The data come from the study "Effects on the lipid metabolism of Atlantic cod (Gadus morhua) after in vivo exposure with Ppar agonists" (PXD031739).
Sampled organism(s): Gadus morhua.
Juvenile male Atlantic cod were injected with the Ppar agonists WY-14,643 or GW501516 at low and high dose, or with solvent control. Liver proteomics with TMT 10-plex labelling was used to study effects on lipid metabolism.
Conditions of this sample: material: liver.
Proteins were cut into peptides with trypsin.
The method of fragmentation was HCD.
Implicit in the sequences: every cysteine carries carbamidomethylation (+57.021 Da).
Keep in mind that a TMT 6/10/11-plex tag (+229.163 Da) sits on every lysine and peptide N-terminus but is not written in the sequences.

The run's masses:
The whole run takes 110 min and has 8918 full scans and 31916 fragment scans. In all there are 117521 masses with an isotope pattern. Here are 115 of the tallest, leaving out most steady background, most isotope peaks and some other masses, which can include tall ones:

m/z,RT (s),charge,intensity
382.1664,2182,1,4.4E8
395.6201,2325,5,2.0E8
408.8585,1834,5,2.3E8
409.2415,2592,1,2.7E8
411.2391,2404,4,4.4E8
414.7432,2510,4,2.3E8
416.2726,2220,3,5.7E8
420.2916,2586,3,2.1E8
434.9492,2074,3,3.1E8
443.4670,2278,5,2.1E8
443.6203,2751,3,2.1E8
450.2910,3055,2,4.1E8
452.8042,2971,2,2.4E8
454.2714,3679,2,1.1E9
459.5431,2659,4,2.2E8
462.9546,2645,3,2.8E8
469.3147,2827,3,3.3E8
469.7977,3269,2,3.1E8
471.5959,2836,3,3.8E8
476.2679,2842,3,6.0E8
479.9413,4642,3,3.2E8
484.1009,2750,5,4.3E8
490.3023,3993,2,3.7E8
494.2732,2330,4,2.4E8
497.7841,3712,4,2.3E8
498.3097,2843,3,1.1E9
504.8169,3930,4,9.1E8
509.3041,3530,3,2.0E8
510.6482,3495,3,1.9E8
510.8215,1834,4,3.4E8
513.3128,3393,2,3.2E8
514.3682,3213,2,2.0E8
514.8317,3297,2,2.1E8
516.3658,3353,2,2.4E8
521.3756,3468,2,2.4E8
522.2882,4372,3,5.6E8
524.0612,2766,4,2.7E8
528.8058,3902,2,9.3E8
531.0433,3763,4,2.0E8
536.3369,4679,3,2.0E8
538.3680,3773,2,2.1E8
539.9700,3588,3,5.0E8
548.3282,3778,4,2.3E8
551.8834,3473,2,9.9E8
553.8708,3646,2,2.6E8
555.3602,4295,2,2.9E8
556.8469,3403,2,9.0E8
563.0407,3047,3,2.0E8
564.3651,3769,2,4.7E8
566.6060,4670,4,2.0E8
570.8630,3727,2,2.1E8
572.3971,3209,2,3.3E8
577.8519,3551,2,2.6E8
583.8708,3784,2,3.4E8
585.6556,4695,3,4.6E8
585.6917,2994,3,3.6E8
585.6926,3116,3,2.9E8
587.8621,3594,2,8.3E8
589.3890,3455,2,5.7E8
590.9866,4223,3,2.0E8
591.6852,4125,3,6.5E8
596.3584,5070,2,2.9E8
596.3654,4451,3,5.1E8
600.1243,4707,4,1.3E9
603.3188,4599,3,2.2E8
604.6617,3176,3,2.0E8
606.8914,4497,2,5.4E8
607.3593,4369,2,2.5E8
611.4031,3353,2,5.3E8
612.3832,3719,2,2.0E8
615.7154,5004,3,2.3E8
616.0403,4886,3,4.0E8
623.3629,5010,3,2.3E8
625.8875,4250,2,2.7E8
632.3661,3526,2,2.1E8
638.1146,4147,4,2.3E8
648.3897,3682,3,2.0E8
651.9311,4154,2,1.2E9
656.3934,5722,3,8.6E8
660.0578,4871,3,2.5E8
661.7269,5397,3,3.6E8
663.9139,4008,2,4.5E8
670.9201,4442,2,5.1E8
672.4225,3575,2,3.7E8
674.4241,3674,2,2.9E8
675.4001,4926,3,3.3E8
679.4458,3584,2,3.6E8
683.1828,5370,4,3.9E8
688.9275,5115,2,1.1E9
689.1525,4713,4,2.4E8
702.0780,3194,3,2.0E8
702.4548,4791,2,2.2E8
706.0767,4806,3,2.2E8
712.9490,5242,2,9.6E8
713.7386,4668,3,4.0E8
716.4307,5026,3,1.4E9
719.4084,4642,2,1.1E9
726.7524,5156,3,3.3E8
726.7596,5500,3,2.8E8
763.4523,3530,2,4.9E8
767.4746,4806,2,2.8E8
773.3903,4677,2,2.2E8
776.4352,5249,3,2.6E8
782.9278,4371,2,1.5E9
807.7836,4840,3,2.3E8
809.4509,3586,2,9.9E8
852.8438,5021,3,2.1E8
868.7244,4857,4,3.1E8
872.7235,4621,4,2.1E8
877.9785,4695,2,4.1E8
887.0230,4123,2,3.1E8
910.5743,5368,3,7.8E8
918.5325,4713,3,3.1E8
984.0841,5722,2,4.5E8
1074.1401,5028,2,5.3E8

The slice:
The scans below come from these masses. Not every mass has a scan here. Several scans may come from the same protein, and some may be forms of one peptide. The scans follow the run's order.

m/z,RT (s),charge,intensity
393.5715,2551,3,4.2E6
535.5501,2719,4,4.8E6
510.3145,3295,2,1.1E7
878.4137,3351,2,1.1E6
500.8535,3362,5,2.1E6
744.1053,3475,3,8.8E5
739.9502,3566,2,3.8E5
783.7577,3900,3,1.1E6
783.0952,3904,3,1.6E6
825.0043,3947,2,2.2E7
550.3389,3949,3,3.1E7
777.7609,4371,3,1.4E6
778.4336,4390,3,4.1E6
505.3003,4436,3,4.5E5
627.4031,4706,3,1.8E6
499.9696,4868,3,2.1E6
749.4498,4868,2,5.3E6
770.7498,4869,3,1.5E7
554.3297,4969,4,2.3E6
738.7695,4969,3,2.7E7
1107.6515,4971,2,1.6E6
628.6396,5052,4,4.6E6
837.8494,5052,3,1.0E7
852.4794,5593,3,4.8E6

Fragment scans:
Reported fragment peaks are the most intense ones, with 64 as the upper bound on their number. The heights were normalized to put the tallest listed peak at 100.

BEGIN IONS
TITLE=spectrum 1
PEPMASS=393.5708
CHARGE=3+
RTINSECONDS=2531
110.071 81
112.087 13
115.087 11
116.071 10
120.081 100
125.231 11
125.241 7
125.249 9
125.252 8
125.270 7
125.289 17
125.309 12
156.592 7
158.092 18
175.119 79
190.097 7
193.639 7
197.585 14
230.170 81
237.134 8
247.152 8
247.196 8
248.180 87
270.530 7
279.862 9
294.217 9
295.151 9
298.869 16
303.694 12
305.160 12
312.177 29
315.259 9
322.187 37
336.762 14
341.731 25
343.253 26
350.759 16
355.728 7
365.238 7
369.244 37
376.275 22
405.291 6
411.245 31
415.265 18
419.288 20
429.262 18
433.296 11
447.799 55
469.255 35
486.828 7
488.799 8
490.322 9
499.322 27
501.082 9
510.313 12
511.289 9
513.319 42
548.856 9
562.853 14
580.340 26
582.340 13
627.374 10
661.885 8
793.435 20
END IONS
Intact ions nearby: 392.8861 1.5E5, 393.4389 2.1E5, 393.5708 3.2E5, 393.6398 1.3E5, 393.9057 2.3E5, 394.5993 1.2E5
Likeliest peptide: RPNLFFR
Reliability: very high
Protein: Apolipoprotein Bb, tandem duplicate 1 (A0A8C5B269)
Assigned peaks:
120.081	imm. F
230.170	tag ion
175.119	y1
322.187	y2
469.255	y3
580.340	b3-NH3
793.435	y6
158.092	y1-NH3
429.262	b5++
582.340	y4
112.087	imm. R-NH3
305.160	y2-NH3
355.728	b4++
193.639	b1++

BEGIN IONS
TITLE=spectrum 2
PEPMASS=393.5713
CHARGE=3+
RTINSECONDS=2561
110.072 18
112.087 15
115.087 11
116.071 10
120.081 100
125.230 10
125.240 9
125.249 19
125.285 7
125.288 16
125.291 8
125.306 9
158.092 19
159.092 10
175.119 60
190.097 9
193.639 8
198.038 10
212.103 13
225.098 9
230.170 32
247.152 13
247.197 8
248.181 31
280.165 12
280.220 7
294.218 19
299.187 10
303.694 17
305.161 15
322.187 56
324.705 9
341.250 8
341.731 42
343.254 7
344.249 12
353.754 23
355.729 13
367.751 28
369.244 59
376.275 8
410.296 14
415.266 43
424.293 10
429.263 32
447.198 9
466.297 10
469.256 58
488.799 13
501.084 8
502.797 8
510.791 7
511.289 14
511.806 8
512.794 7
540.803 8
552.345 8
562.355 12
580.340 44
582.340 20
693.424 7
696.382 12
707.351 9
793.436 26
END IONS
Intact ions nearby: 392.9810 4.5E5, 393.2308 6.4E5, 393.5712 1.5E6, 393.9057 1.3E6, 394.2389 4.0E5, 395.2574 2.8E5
The same precursor as scan 1. Recurring here: scan 1's b1++, b4++, b5++, y1, y2, y3, y4 and y6.
Likeliest peptide: RPNLFFR
Reliability: very high
Protein: Apolipoprotein Bb, tandem duplicate 1 (A0A8C5B269)
Assigned peaks:
120.081	imm. F
175.119	y1
469.256	y3
322.187	y2
580.340	b3-NH3
429.263	b5++
230.170	tag ion
793.436	y6
582.340	y4
158.092	y1-NH3
305.161	y2-NH3
112.087	imm. R-NH3
212.103	int PN
355.729	b4++
696.382	y5
466.297	b2-NH3
299.187	b3++
193.639	b1++
502.797	b6++
693.424	b4-NH3

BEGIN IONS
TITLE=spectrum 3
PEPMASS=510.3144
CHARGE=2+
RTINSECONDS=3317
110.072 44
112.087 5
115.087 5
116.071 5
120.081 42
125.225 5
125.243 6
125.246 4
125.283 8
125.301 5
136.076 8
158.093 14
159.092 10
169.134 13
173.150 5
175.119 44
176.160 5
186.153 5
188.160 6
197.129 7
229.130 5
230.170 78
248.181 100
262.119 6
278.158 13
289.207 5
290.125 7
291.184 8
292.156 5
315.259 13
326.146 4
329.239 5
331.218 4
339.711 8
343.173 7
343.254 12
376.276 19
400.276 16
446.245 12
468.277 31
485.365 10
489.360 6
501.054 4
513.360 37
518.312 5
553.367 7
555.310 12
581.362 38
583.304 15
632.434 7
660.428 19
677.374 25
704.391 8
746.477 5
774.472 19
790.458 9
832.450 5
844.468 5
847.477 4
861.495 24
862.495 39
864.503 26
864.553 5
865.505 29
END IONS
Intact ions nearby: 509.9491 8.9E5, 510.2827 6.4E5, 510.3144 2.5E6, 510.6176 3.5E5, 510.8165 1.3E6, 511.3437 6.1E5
Likeliest peptide: IGLFNAR
Reliability: very high
Protein: Glycogen [starch] synthase (GYS2, A0A8C5CPU4)
Assigned peaks:
230.170	tag ion
175.119	y1
120.081	imm. F
513.360	b3
677.374	y6
774.472	b5
660.428	b4
400.276	b2
158.093	y1-NH3
315.259	a1
343.254	b1
485.365	a3
343.173	y3-NH3
632.434	a4
229.130	y2-NH3
112.087	imm. R-NH3
746.477	a5

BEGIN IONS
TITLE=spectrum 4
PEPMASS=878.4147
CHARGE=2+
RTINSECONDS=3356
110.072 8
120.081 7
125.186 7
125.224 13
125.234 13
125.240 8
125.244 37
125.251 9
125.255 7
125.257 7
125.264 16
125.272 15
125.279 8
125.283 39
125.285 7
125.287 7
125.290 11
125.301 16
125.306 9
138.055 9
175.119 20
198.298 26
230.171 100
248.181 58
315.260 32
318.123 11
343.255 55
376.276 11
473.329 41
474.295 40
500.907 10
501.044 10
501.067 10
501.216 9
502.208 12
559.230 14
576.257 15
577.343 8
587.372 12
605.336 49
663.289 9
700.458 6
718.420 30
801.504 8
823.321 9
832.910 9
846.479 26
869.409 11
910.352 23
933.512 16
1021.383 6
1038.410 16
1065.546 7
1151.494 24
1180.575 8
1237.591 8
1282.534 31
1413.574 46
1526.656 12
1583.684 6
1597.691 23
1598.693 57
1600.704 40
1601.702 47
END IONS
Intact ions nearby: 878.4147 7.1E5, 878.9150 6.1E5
Likeliest peptide: LMMLQSCSGPSCR
Reliability: very high
Protein: N-acetylglucosamine-6-sulfatase (A0A8C4YXD7)
Assigned peaks:
230.171	tag ion
343.255	b1
605.336	b3
1413.574	y12
474.295	b2
315.260	a1
1282.534	y11
718.420	b4
846.479	b5
1151.494	y10
910.352	y8
175.119	y1
1038.410	y9
933.512	b6
576.257	y5
559.230	y5-NH3
502.208	y4-NH3
318.123	y2-NH3
869.409	precursor-H2O++
663.289	y6
823.321	y7
1180.575	b8
1237.591	b9
577.343	a3
1021.383	y9-NH3

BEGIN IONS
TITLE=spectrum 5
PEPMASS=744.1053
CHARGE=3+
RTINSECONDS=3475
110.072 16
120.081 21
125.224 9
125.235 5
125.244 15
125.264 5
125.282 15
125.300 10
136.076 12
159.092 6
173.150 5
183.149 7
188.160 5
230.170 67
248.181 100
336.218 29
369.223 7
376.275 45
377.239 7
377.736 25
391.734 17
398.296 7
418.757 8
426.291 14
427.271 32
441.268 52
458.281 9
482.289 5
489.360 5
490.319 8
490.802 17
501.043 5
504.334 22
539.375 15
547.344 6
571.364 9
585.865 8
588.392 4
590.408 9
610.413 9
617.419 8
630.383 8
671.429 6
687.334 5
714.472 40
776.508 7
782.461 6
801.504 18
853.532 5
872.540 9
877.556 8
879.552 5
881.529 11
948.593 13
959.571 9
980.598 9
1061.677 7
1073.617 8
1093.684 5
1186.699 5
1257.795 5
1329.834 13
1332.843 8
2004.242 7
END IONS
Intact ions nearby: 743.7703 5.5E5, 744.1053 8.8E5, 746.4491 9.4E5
Likeliest peptide: EVLM[Oxidation]QVVLNSASPLQK
Reliability: high
Protein: Apolipoprotein Bb, tandem duplicate 1 (A0A8C5B269)
Assigned peaks:
230.170	tag ion
376.275	y1
714.472	y4
504.334	y2
801.504	y5
881.529	b6-CH4SO
458.281	b2
872.540	y6
571.364	b3
980.598	b7-CH4SO
959.571	y7
1073.617	y8
617.419	y3
782.461	b5-CH4SO
1186.699	y9
1093.684	b8-CH4SO

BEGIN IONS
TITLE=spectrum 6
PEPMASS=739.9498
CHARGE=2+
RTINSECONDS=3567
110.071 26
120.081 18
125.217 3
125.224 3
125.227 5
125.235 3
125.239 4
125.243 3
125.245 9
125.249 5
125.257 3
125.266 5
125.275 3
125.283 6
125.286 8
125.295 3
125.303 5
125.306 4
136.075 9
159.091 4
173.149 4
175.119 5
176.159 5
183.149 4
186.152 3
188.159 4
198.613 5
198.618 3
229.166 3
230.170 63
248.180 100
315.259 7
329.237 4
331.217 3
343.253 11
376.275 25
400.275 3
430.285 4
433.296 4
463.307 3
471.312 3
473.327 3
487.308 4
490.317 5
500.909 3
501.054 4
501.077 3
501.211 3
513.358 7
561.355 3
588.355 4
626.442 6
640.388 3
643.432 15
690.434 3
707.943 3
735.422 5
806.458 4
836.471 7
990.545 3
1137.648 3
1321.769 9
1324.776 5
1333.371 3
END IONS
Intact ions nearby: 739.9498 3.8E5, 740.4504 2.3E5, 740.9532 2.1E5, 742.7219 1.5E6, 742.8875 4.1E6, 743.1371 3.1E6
Likeliest peptide: LSGTFTPGIK
Reliability: very high
Protein: Apolipoprotein Bb, tandem duplicate 1 (A0A8C5B269)
Assigned peaks:
230.170	tag ion
376.275	y1
120.081	imm. F
643.432	y4
343.253	b1
315.259	a1
836.471	b6
735.422	b5
430.285	b2
588.355	b4
487.308	b3
990.545	b8

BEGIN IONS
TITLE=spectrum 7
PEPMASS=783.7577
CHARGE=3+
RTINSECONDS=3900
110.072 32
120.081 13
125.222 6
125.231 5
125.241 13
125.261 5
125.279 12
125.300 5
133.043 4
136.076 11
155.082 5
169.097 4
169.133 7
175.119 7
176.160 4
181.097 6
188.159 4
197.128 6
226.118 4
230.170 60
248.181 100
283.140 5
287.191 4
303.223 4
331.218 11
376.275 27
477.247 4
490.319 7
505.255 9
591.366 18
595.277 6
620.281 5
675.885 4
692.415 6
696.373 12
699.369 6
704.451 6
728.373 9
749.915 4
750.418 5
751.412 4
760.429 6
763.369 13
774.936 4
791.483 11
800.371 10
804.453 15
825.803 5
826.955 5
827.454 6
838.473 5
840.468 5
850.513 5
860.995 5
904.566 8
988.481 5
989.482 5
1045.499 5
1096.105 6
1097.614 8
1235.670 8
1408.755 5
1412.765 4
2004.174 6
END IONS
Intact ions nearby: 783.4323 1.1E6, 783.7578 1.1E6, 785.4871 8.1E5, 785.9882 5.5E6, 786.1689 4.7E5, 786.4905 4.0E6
Likeliest peptide: M[Oxidation]SMPAPQGPTTVLSITNK via the M+2 peak
Reliability: low
Other candidates: MSM[Oxidation]PAPQGPTTVLSITNK via the M+2 peak - very low
Protein: Apolipoprotein Bb, tandem duplicate 1 (A0A8C5B269)
Assigned peaks for the leading candidate:
230.170	tag ion
376.275	y1
591.366	y3
763.369	b5
791.483	y5
904.566	y6
490.319	y2
704.451	y4
699.369	b5-CH4SO
595.277	b3
989.482	b7 13C
988.481	b7
1045.499	b8

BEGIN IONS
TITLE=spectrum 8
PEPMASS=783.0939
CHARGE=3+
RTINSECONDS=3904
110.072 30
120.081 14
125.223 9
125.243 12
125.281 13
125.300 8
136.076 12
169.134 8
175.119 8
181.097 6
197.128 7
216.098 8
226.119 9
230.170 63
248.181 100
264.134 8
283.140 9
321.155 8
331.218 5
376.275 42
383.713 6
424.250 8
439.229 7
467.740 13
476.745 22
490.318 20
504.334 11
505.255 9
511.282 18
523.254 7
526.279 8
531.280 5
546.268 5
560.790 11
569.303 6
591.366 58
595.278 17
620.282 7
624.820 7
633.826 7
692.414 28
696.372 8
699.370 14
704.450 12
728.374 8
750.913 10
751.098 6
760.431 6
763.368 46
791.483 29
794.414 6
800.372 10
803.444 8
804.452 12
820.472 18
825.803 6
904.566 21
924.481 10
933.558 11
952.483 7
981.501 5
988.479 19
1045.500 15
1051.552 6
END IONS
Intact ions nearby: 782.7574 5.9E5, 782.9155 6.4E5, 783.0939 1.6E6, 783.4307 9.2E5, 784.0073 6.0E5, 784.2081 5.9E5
Likeliest peptide: M[Oxidation]SMPAPQGPTTVLSITNK
Reliability: low
Other candidates: MSM[Oxidation]PAPQGPTTVLSITNK - very low
Protein: Apolipoprotein Bb, tandem duplicate 1 (A0A8C5B269)
Assigned peaks for the leading candidate:
230.170	tag ion
591.366	y3
763.368	b5
376.275	y1
791.483	y5
904.566	y6
490.318	y2
988.479	b7
595.278	b3
1045.500	b8
699.370	b5-CH4SO
704.450	y4
924.481	b7-CH4SO
283.140	int PQG
981.501	b8-CH4SO
531.280	b3-CH4SO

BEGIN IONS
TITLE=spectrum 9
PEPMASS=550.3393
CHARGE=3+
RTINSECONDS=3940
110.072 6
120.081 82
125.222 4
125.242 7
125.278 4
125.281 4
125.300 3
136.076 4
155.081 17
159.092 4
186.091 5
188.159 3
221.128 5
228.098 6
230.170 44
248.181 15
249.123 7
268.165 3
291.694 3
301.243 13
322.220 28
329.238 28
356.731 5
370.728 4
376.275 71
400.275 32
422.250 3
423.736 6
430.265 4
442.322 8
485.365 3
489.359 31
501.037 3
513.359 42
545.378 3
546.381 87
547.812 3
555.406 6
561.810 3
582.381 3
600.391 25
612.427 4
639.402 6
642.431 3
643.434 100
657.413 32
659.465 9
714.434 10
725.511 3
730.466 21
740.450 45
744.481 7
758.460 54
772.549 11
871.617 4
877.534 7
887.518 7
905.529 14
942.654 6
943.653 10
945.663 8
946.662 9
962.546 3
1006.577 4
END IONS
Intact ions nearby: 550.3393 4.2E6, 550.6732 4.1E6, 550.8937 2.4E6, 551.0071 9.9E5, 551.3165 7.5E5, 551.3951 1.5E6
Against scan 6, this peptide measures about 170.11 Da heavier. Shared peaks include scan 6's y1 and y4. Moved by the same mass: scan 6's b1 to 513.359 (b3 here), b2 to 600.391 (b4 here), b3 to 657.413 (b5 here), b4 to 758.460 (b6 here), b5 to 905.529 (b7 here).
Likeliest peptide: VALSGTFTPGIK
Reliability: very high
Protein: Apolipoprotein Bb, tandem duplicate 1 (A0A8C5B269)
Assigned peaks:
643.434	y4
546.381	y3
120.081	imm. F
376.275	y1
758.460	b6
740.450	b6-H2O
230.170	tag ion
513.359	b3
400.275	b2
657.413	b5
489.359	y2
322.220	y4++
329.238	b1
600.391	b4
730.466	a6
155.081	int PG
905.529	b7
301.243	a1
877.534	a7
249.123	int TF
887.518	b7-H2O
744.481	y5
639.402	b5-H2O
221.128	int TF-CO
1006.577	b8
485.365	a3
582.381	b4-H2O
268.165	int PGI

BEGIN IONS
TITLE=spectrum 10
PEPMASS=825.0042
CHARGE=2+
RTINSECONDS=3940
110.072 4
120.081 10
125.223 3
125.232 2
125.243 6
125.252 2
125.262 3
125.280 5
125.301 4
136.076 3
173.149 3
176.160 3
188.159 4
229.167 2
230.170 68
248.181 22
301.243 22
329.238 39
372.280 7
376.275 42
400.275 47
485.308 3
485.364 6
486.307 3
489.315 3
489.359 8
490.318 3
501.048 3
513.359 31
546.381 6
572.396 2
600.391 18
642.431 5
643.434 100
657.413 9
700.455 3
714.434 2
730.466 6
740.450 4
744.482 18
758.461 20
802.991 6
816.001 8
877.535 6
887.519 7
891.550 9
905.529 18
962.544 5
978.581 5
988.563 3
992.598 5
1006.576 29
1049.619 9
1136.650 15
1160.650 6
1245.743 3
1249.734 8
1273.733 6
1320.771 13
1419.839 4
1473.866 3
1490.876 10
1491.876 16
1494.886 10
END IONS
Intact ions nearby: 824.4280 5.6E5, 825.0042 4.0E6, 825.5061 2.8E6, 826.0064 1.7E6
Same neutral mass as scan 9, at another charge and at about the same time. Recurring here: that scan's b6, b7, b8, y1, y2, y3, y4 and y5.
Likeliest peptide: VALSGTFTPGIK
Reliability: very high
Protein: Apolipoprotein Bb, tandem duplicate 1 (A0A8C5B269)
Assigned peaks:
643.434	y4
230.170	tag ion
400.275	b2
376.275	y1
329.238	b1
513.359	b3
1006.576	b8
301.243	a1
758.461	b6
744.482	y5
600.391	b4
905.529	b7
1136.650	y9
1320.771	y11
120.081	imm. F
1049.619	y8
891.550	y6
657.413	b5
489.359	y2
1249.734	y10
816.001	precursor-H2O++
887.519	b7-H2O
372.280	a2
485.364	a3
730.466	a6
546.381	y3
1273.733	b11
1160.650	b10
877.535	a7
992.598	y7
978.581	a8
740.450	b6-H2O
988.563	b8-H2O
1245.743	a11
572.396	a4

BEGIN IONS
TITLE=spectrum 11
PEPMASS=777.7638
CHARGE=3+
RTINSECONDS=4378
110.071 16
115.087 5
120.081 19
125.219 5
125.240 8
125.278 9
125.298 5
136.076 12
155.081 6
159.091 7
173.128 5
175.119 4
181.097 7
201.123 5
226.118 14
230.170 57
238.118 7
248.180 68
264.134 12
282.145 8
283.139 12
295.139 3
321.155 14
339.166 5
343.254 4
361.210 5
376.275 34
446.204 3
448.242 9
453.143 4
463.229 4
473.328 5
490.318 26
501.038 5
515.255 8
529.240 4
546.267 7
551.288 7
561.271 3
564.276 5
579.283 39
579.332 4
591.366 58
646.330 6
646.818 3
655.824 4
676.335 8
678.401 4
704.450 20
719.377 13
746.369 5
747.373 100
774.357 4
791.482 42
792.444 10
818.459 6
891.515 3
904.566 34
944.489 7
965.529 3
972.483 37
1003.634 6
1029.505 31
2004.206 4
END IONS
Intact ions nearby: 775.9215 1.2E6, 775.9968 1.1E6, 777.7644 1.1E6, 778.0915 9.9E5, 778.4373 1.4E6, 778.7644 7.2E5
Likeliest peptide: MSMPAPQGPTTVLSITNK
Reliability: very high
Protein: Apolipoprotein Bb, tandem duplicate 1 (A0A8C5B269)
Assigned peaks:
747.373	b5
591.366	y3
230.170	tag ion
791.482	y5
579.283	b3
972.483	b7
376.275	y1
904.566	y6
1029.505	b8
490.318	y2
704.450	y4
226.118	int PQ
719.377	a5
283.139	int PQG
448.242	b2
676.335	b4
944.489	a7
551.288	a3
155.081	int GP
1003.634	y7
361.210	b1
173.128	int TV-CO
201.123	int TV
561.271	b3-H2O

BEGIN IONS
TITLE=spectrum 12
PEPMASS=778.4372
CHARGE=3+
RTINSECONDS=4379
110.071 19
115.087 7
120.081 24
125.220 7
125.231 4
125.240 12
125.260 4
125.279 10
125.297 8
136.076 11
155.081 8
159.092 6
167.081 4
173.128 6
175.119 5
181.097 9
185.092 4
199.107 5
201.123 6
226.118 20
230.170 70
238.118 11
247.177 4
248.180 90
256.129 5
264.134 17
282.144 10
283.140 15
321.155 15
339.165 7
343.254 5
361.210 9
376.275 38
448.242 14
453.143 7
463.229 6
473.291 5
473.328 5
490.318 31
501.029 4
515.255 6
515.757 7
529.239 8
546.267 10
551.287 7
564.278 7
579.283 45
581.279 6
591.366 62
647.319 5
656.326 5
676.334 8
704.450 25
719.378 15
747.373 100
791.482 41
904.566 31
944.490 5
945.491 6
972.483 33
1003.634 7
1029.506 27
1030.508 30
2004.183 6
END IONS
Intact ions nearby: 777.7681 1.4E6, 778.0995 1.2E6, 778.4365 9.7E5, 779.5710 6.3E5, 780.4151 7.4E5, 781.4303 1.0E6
Likeliest peptide: MSMPAPQGPTTVLSITNK via the M+2 peak
Reliability: very high
Protein: Apolipoprotein Bb, tandem duplicate 1 (A0A8C5B269)
Assigned peaks:
747.373	b5
230.170	tag ion
591.366	y3
579.283	b3
791.482	y5
376.275	y1
972.483	b7
904.566	y6
490.318	y2
1030.508	b8 13C
1029.506	b8
704.450	y4
226.118	int PQ
719.378	a5
283.140	int PQG
448.242	b2
238.118	int GPT-H2O
361.210	b1
181.097	int PT-H2O
155.081	int GP
676.334	b4
551.287	a3
1003.634	y7
201.123	int TV
173.128	int TV-CO
945.491	a7 13C
944.490	a7
256.129	int GPT
473.291	y2-NH3
199.107	int PT

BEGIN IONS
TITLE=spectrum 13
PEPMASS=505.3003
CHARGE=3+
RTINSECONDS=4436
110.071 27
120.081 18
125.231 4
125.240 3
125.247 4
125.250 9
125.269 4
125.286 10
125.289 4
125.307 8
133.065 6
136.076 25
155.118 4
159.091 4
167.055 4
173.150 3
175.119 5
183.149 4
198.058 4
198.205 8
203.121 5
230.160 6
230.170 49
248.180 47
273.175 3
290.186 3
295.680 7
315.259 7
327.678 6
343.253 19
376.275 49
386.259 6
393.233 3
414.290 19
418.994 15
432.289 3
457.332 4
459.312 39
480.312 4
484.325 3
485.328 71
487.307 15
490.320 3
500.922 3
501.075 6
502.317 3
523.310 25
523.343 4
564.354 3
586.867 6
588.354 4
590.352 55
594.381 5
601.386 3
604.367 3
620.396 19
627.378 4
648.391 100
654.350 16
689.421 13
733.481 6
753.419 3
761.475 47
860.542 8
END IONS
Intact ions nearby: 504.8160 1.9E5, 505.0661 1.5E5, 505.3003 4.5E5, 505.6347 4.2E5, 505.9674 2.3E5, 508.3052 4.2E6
Likeliest peptide: IAAYLVMM[Oxidation]K
Reliability: very high
Protein: Apolipoprotein Bb, tandem duplicate 1 (A0A8C5B269)
Assigned peaks:
648.391	b4
485.328	b3
590.352	y3-CH4SO
230.170	tag ion
376.275	y1
761.475	b5
459.312	y2-CH4SO
136.076	imm. Y
523.310	y2
343.253	b1
414.290	b2
620.396	a4
654.350	y3
689.421	y4-CH4SO
860.542	b6
315.259	a1
295.680	y3-CH4SO++
733.481	a5
327.678	y3++
457.332	a3
753.419	y4

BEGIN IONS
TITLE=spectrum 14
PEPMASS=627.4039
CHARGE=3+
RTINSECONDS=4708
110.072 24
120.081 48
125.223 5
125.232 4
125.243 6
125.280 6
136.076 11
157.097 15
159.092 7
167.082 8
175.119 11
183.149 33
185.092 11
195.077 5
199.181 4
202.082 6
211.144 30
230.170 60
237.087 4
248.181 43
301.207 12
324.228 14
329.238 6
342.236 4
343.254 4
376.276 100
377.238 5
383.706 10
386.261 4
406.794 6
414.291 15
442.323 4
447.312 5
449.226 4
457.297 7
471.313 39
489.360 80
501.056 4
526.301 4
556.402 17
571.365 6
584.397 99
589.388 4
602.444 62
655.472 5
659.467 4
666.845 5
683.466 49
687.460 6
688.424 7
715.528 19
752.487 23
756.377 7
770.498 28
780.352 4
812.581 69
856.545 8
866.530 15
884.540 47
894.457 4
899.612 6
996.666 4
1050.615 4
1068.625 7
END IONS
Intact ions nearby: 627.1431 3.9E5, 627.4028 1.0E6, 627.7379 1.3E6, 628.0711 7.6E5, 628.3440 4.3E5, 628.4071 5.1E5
Likeliest peptide: ALGLVSNPSPLLIK
Reliability: very high
Protein: Apolipoprotein Bb, tandem duplicate 1 (A0A8C5B269)
Assigned peaks:
376.276	y1
584.397	b4
489.360	y2
812.581	y5
602.444	y3
230.170	tag ion
683.466	b5
884.540	b7
471.313	b3
183.149	int PL-CO
211.144	int PL
770.498	b6
752.487	b6-H2O
715.528	y4
556.402	a4
414.291	b2
157.097	int PS-CO
866.530	b7-H2O
324.228	int PLL
301.207	b1
185.092	int PS
856.545	a7
167.082	int PS-H2O
1068.625	b9
202.082	int SN
899.612	y6
406.794	y5++
655.472	a5
996.666	y7
1050.615	b9-H2O

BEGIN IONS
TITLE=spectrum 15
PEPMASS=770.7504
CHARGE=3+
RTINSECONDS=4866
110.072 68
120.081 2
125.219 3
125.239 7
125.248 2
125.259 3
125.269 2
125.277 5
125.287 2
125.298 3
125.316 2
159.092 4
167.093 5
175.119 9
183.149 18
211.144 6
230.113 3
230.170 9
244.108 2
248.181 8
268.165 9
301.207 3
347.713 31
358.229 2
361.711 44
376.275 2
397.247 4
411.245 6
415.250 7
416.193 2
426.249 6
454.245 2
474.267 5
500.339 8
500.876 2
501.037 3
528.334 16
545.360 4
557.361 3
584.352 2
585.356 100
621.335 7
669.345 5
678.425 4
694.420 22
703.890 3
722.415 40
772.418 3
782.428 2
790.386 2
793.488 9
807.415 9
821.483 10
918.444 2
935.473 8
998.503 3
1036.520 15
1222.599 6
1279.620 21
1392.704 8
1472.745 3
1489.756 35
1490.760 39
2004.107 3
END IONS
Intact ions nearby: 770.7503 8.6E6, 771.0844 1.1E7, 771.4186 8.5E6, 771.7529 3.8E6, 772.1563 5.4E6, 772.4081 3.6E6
Likeliest peptide: AGGLGHVPLGWTQWFGLER
Reliability: very high
Protein: N-acetylglucosamine-6-sulfatase (A0A8C4YXD7)
Assigned peaks:
585.356	b5
110.072	imm. H
361.711	b6++
722.415	b6
1490.760	y12 13C
1489.756	y12
694.420	a6
1279.620	y10
183.149	int PL-CO
528.334	b4
1036.520	y8
821.483	b7
268.165	int PLG
807.415	y6
793.488	a7
230.170	tag ion
175.119	y1
500.339	a4
1392.704	y11
935.473	y7
621.335	y5
415.250	b3
211.144	int PL
411.245	b7++
1222.599	y9
474.267	y4
159.092	imm. W
1472.745	y12-NH3
557.361	a5
230.113	int TQ
301.207	b1
918.444	y7-NH3
120.081	imm. F
244.108	int GW
454.245	int PLGW
358.229	b2
790.386	y6-NH3
416.193	int WTQ

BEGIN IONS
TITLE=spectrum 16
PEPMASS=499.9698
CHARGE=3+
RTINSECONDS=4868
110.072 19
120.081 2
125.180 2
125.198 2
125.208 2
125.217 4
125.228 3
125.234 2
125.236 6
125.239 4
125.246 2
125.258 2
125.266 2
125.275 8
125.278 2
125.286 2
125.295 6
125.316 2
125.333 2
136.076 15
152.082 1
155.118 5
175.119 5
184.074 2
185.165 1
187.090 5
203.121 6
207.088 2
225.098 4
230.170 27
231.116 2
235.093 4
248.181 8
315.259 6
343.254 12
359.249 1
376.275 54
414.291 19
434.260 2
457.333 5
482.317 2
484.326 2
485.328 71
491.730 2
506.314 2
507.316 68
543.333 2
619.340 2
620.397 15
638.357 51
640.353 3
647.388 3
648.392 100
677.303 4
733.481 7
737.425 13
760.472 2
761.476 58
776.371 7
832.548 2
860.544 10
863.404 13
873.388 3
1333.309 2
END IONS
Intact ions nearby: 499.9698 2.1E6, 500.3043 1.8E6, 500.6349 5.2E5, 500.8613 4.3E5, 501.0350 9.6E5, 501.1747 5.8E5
Compared with scan 13, this peptide measures about 15.99 Da lighter. The peaks in common include scan 13's b1, b2, b3, b4, b5, b6 and y1. Moved by the same mass: that scan's y2 to 507.316, y3 to 638.357, y4 to 737.425.
Likeliest peptide: IAAYLVMMK
Reliability: very high
Protein: Apolipoprotein Bb, tandem duplicate 1 (A0A8C5B269)
Assigned peaks:
648.392	b4
485.328	b3
507.316	y2
761.476	b5
376.275	y1
638.357	y3
230.170	tag ion
414.291	b2
620.397	a4
136.076	imm. Y
737.425	y4
343.254	b1
860.544	b6
733.481	a5
203.121	int VM-CO
315.259	a1
457.333	a3
832.548	a6
231.116	int VM
359.249	y1-NH3

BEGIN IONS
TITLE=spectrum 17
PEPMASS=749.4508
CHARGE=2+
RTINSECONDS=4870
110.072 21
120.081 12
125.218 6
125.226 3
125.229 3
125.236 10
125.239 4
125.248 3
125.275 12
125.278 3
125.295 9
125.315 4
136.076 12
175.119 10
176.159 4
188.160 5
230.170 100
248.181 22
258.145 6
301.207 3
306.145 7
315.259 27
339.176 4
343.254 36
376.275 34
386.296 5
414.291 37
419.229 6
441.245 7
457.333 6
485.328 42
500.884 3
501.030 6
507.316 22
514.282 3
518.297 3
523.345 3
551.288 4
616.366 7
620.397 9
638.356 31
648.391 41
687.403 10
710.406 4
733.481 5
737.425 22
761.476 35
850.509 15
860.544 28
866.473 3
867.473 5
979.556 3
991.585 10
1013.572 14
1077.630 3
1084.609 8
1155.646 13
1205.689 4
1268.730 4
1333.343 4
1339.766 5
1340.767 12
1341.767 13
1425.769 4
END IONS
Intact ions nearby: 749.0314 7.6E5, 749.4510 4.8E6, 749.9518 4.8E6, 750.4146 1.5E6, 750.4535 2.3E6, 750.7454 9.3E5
Same neutral mass as scan 16, at another charge and at about the same time. The peaks in common include scan 16's b3, b4, b5, b6, y1, y2, y3 and y4.
Likeliest peptide: IAAYLVMMK
Reliability: very high
Protein: Apolipoprotein Bb, tandem duplicate 1 (A0A8C5B269)
Assigned peaks:
230.170	tag ion
485.328	b3
648.391	b4
414.291	b2
343.254	b1
761.476	b5
376.275	y1
638.356	y3
860.544	b6
315.259	a1
737.425	y4
507.316	y2
850.509	y5
1013.572	y6
1155.646	y8
136.076	imm. Y
991.585	b7
620.397	a4
1084.609	y7
306.145	int AAY
419.229	int AAYL
457.333	a3
733.481	a5
386.296	a2
Likely interfering peptide: APFAAHGYGAFLTLSILDR (3+), giving y1 175.119, b4 616.366, b5 687.403, y9 1077.630, y11 1205.689, y13 1425.769

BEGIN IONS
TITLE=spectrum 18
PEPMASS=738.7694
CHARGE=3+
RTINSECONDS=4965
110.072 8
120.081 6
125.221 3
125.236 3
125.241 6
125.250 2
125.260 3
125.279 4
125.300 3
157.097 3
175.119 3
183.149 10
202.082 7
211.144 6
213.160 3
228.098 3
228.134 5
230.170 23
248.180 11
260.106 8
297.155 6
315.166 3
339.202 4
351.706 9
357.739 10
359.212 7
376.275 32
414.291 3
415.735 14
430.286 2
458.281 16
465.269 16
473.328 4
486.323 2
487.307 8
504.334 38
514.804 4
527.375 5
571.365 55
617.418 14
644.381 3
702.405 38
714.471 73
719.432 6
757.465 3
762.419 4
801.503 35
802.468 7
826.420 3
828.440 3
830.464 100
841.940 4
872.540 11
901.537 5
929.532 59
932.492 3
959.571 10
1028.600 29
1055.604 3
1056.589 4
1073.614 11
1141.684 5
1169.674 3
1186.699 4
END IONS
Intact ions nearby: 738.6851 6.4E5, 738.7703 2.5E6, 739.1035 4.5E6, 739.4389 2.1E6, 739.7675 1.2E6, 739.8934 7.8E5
Against scan 5, this peptide measures about 16.01 Da lighter. Shared peaks include scan 5's y2, y3, y4, y5, y6, y7, y8 and y9.
Likeliest peptide: EVLMQVVLNSASPLQK
Reliability: very high
Protein: Apolipoprotein Bb, tandem duplicate 1 (A0A8C5B269)
Assigned peaks:
830.464	b5
714.471	y4
929.532	b6
571.365	b3
702.405	b4
504.334	y2
801.503	y5
376.275	y1
1028.600	b7
230.170	tag ion
458.281	b2
617.418	y3
872.540	y6
1073.614	y8
183.149	int PL-CO
357.739	y4++
959.571	y7
487.307	y2-NH3
260.106	int MQ
802.468	a5
359.212	b1
202.082	int NS
297.155	int LNS-H2O
211.144	int PL
228.134	int QV
1141.684	b8
901.537	a6
339.202	int PLQ
1056.589	y8-NH3
1186.699	y9
315.166	int LNS
1055.604	y8-H2O
1169.674	y9-NH3
213.160	int VL
430.286	a2
486.323	y2-H2O

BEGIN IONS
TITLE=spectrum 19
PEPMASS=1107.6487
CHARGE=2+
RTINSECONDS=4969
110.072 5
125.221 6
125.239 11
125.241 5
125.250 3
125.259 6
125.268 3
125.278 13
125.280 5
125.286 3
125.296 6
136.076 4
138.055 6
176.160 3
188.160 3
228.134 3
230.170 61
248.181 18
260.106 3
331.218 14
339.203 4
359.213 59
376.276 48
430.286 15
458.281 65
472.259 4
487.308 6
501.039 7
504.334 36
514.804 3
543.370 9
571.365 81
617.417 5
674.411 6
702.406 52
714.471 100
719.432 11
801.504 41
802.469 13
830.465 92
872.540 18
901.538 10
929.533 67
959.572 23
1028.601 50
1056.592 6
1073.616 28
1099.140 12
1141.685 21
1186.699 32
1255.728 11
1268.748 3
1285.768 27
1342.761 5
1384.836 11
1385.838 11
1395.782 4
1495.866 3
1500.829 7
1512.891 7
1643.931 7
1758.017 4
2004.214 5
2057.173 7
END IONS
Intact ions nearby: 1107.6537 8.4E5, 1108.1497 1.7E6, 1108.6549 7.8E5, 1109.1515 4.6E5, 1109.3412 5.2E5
Same neutral mass as scan 18, at another charge and at about the same time. The peaks in common include that scan's y2, y3, y4, y5, y6, y7, y8 and y9.
Likeliest peptide: EVLMQVVLNSASPLQK
Reliability: very high
Protein: Apolipoprotein Bb, tandem duplicate 1 (A0A8C5B269)
Assigned peaks:
714.471	y4
830.465	b5
571.365	b3
929.533	b6
458.281	b2
230.170	tag ion
359.213	b1
702.406	b4
1028.601	b7
376.276	y1
801.504	y5
504.334	y2
1186.699	y9
1073.616	y8
1285.768	y10
959.572	y7
1141.685	b8
872.540	y6
430.286	a2
331.218	a1
802.469	a5
1099.140	precursor-NH3++
1385.838	y11 13C
1255.728	b9
1384.836	y11
901.538	a6
543.370	a3
1512.891	y12
1500.829	b12
1643.931	y13
674.411	a4
487.308	y2-NH3
1056.592	y8-NH3
1342.761	b10
617.417	y3
339.203	int PLQ
1395.782	b11-H2O
472.259	int VLMQ
260.106	int MQ
1495.866	y12-NH3
228.134	int QV
1268.748	y10-NH3

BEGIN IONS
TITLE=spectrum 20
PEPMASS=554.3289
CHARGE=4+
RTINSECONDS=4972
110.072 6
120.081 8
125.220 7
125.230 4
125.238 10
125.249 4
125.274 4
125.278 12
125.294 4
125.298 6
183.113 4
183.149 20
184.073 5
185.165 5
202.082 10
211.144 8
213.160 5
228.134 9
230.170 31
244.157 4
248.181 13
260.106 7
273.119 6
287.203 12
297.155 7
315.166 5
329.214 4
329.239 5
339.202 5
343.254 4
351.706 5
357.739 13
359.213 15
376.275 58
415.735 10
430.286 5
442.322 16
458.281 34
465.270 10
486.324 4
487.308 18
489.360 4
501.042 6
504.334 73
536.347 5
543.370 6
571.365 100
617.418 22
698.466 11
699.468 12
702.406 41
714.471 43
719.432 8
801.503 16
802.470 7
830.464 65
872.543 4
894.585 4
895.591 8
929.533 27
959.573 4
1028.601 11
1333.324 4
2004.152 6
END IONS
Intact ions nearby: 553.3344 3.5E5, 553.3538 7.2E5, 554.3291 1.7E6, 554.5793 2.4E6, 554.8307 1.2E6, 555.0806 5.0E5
Same neutral mass as scan 18, at another charge and at about the same time. Shared peaks include scan 18's y1, y2, y3, y4, y4++, y5, y6 and y7.
Likeliest peptide: EVLMQVVLNSASPLQK
Reliability: very high
Protein: Apolipoprotein Bb, tandem duplicate 1 (A0A8C5B269)
Assigned peaks:
571.365	b3
504.334	y2
830.464	b5
376.275	y1
714.471	y4
702.406	b4
458.281	b2
230.170	tag ion
929.533	b6
617.418	y3
183.149	int PL-CO
487.308	y2-NH3
801.503	y5
359.213	b1
357.739	y4++
1028.601	b7
202.082	int NS
228.134	int QV
211.144	int PL
260.106	int MQ
802.470	a5
297.155	int LNS-H2O
273.119	int NSA
543.370	a3
430.286	a2
213.160	int VL
185.165	int VL-CO
184.073	int NS-H2O
339.202	int PLQ
315.166	int LNS
872.543	y6
486.324	y2-H2O
959.573	y7
244.157	y2-NH3++

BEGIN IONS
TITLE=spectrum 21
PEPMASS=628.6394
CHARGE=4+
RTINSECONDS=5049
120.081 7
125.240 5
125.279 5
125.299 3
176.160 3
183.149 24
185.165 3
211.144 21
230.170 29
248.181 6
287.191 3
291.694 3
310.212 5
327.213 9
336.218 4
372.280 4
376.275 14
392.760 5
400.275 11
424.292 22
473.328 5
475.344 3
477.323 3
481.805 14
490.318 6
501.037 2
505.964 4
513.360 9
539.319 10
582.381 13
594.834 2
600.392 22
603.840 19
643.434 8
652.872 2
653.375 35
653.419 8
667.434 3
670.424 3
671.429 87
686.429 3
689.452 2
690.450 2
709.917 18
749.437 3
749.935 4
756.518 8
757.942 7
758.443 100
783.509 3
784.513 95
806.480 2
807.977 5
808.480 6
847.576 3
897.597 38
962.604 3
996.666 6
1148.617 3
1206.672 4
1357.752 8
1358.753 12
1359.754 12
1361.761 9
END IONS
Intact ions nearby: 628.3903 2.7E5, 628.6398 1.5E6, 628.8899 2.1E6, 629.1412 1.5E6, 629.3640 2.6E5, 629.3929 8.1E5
Likeliest peptide: GIISALLVPLVEDDKNK
Reliability: very high
Protein: Apolipoprotein Bb, tandem duplicate 1 (A0A8C5B269)
Assigned peaks:
758.443	y9++
784.513	b6
671.429	b5
897.597	b7
653.375	y7++
230.170	tag ion
183.149	int PL-CO
600.392	b4
424.292	y3++
211.144	int PL
603.840	y6++
709.917	y8++
481.805	y4++
376.275	y1
582.381	b4-H2O
400.275	b2
539.319	y5++
513.360	b3
643.434	a5
653.419	b5-H2O
756.518	a6
808.480	y10++ 13C
490.318	y2
996.666	b8
310.212	int LVP
807.977	y10++
505.964	y9+++
749.935	y9-NH3++
1206.672	y6
372.280	a2
847.576	y3
962.604	y4
749.437	y9-H2O++
287.191	b1
594.834	y6-H2O++

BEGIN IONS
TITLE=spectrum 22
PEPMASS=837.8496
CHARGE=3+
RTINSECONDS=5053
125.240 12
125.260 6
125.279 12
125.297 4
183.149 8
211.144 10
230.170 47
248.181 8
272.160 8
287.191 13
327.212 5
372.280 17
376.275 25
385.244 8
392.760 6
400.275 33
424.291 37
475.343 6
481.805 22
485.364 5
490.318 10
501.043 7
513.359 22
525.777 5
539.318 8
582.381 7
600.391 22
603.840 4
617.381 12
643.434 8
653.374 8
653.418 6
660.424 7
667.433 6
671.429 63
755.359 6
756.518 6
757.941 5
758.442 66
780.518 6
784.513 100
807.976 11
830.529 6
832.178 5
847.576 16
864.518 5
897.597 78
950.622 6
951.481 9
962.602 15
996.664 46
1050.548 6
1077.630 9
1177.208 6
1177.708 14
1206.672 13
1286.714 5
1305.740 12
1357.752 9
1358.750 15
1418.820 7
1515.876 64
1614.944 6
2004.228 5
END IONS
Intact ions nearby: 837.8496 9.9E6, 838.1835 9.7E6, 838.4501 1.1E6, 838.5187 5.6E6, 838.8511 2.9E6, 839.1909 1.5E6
Same neutral mass as scan 21, in a different charge state and at about the same time. Recurring here: scan 21's y4, y4++, y5++, y6, y6++, y7++, y9++ and y10++.
Likeliest peptide: GIISALLVPLVEDDKNK
Reliability: very high
Protein: Apolipoprotein Bb, tandem duplicate 1 (A0A8C5B269)
Assigned peaks:
784.513	b6
897.597	b7
758.442	y9++
1515.876	y9
671.429	b5
230.170	tag ion
996.664	b8
424.291	y3++
400.275	b2
376.275	y1
513.359	b3
481.805	y4++
600.391	b4
372.280	a2
847.576	y3
962.602	y4
287.191	b1
1206.672	y6
1305.740	y7
807.976	y10++
490.318	y2
211.144	int PL
1077.630	y5
385.244	int IISA
539.318	y5++
653.374	y7++
183.149	int PL-CO
272.160	int ISA
643.434	a5
582.381	b4-H2O
1418.820	y8
756.518	a6
653.418	b5-H2O
1614.944	y10
832.178	precursor-NH3+++
485.364	a3
2004.228	b15-H2O
864.518	y11++
603.840	y6++

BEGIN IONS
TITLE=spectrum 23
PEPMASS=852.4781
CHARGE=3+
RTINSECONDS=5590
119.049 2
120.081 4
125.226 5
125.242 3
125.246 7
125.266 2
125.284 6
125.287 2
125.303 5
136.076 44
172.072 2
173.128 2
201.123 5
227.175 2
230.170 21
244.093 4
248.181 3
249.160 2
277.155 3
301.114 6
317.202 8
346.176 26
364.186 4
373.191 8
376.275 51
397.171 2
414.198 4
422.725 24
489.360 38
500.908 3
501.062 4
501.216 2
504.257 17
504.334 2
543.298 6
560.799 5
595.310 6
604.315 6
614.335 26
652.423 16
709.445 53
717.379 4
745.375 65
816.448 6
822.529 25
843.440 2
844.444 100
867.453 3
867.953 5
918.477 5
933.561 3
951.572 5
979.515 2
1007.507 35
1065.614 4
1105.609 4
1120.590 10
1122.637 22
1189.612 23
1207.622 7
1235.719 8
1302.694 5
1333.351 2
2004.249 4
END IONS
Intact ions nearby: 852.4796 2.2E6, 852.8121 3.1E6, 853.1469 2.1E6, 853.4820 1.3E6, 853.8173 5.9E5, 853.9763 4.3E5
Likeliest peptide: SPEAMVYLSLLGNELGYLK
Reliability: very high
Protein: Apolipoprotein Bb, tandem duplicate 1 (A0A8C5B269)
Assigned peaks:
844.444	b6
745.375	b5
709.445	y4
376.275	y1
136.076	imm. Y
489.360	y2
1007.507	b7
346.176	int YLS-H2O
614.335	b4
822.529	y5
1189.612	b9-H2O
1122.637	y8
230.170	tag ion
652.423	y3
1120.590	b8
1235.719	y9
317.202	b1
1207.622	b9
543.298	b3
301.114	int GNE
816.448	a6
1302.694	b10-H2O
951.572	y6
201.123	int LS
1065.614	y7
244.093	int NE
1105.609	y8-NH3
414.198	int LGNE
717.379	a5
364.186	int YLS
933.561	y6-H2O
277.155	int YL
249.160	int YL-CO
979.515	a7
227.175	int LL
172.072	int GN
173.128	int LS-CO

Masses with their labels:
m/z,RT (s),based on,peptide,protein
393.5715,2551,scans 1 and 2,RPNLFFR,"Apolipoprotein Bb, tandem duplicate 1 (A0A8C5B269)"
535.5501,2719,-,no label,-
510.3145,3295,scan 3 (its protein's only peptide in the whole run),IGLFNAR,GYS2 (rests on one peptide)
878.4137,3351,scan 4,LMMLQSCSGPSCR,N-acetylglucosamine-6-sulfatase (A0A8C4YXD7)
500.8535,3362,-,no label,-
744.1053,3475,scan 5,EVLM[Oxidation]QVVLNSASPLQK,"Apolipoprotein Bb, tandem duplicate 1 (A0A8C5B269)"
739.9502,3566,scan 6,LSGTFTPGIK,"Apolipoprotein Bb, tandem duplicate 1 (A0A8C5B269)"
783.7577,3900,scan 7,M[Oxidation]SMPAPQGPTTVLSITNK via the M+2 peak (site uncertain),"Apolipoprotein Bb, tandem duplicate 1 (A0A8C5B269)"
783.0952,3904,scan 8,M[Oxidation]SMPAPQGPTTVLSITNK (site uncertain),"Apolipoprotein Bb, tandem duplicate 1 (A0A8C5B269)"
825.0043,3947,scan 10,VALSGTFTPGIK,"Apolipoprotein Bb, tandem duplicate 1 (A0A8C5B269)"
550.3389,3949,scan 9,VALSGTFTPGIK,"Apolipoprotein Bb, tandem duplicate 1 (A0A8C5B269)"
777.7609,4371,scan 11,MSMPAPQGPTTVLSITNK,"Apolipoprotein Bb, tandem duplicate 1 (A0A8C5B269)"
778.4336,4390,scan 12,MSMPAPQGPTTVLSITNK via the M+2 peak,"Apolipoprotein Bb, tandem duplicate 1 (A0A8C5B269)"
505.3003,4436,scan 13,IAAYLVMM[Oxidation]K,"Apolipoprotein Bb, tandem duplicate 1 (A0A8C5B269)"
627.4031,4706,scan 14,ALGLVSNPSPLLIK,"Apolipoprotein Bb, tandem duplicate 1 (A0A8C5B269)"
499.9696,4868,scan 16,IAAYLVMMK,"Apolipoprotein Bb, tandem duplicate 1 (A0A8C5B269)"
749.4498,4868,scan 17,IAAYLVMMK,"Apolipoprotein Bb, tandem duplicate 1 (A0A8C5B269)"
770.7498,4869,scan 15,AGGLGHVPLGWTQWFGLER,N-acetylglucosamine-6-sulfatase (A0A8C4YXD7)
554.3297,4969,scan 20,EVLMQVVLNSASPLQK,"Apolipoprotein Bb, tandem duplicate 1 (A0A8C5B269)"
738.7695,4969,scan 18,EVLMQVVLNSASPLQK,"Apolipoprotein Bb, tandem duplicate 1 (A0A8C5B269)"
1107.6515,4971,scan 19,EVLMQVVLNSASPLQK,"Apolipoprotein Bb, tandem duplicate 1 (A0A8C5B269)"
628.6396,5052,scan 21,GIISALLVPLVEDDKNK,"Apolipoprotein Bb, tandem duplicate 1 (A0A8C5B269)"
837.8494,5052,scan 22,GIISALLVPLVEDDKNK,"Apolipoprotein Bb, tandem duplicate 1 (A0A8C5B269)"
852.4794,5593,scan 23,SPEAMVYLSLLGNELGYLK,"Apolipoprotein Bb, tandem duplicate 1 (A0A8C5B269)"

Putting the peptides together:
- Scans 1, 2, 5, 6, 7, 8, 9, 10, 11, 12, 13, 14, 16, 17, 18, 19, 20, 21, 22 and 23: 9 peptides of Apolipoprotein Bb, tandem duplicate 1 (A0A8C5B269). These scans cover residues 147-163, 329-335, 399-412, 526-541, 543-551, 744-762, 823-834 and 897-914 of its 4804 residues.
- Scans 4 and 15: 2 peptides of N-acetylglucosamine-6-sulfatase (A0A8C4YXD7). These scans cover residues 147-165 and 493-505 of its 544 residues.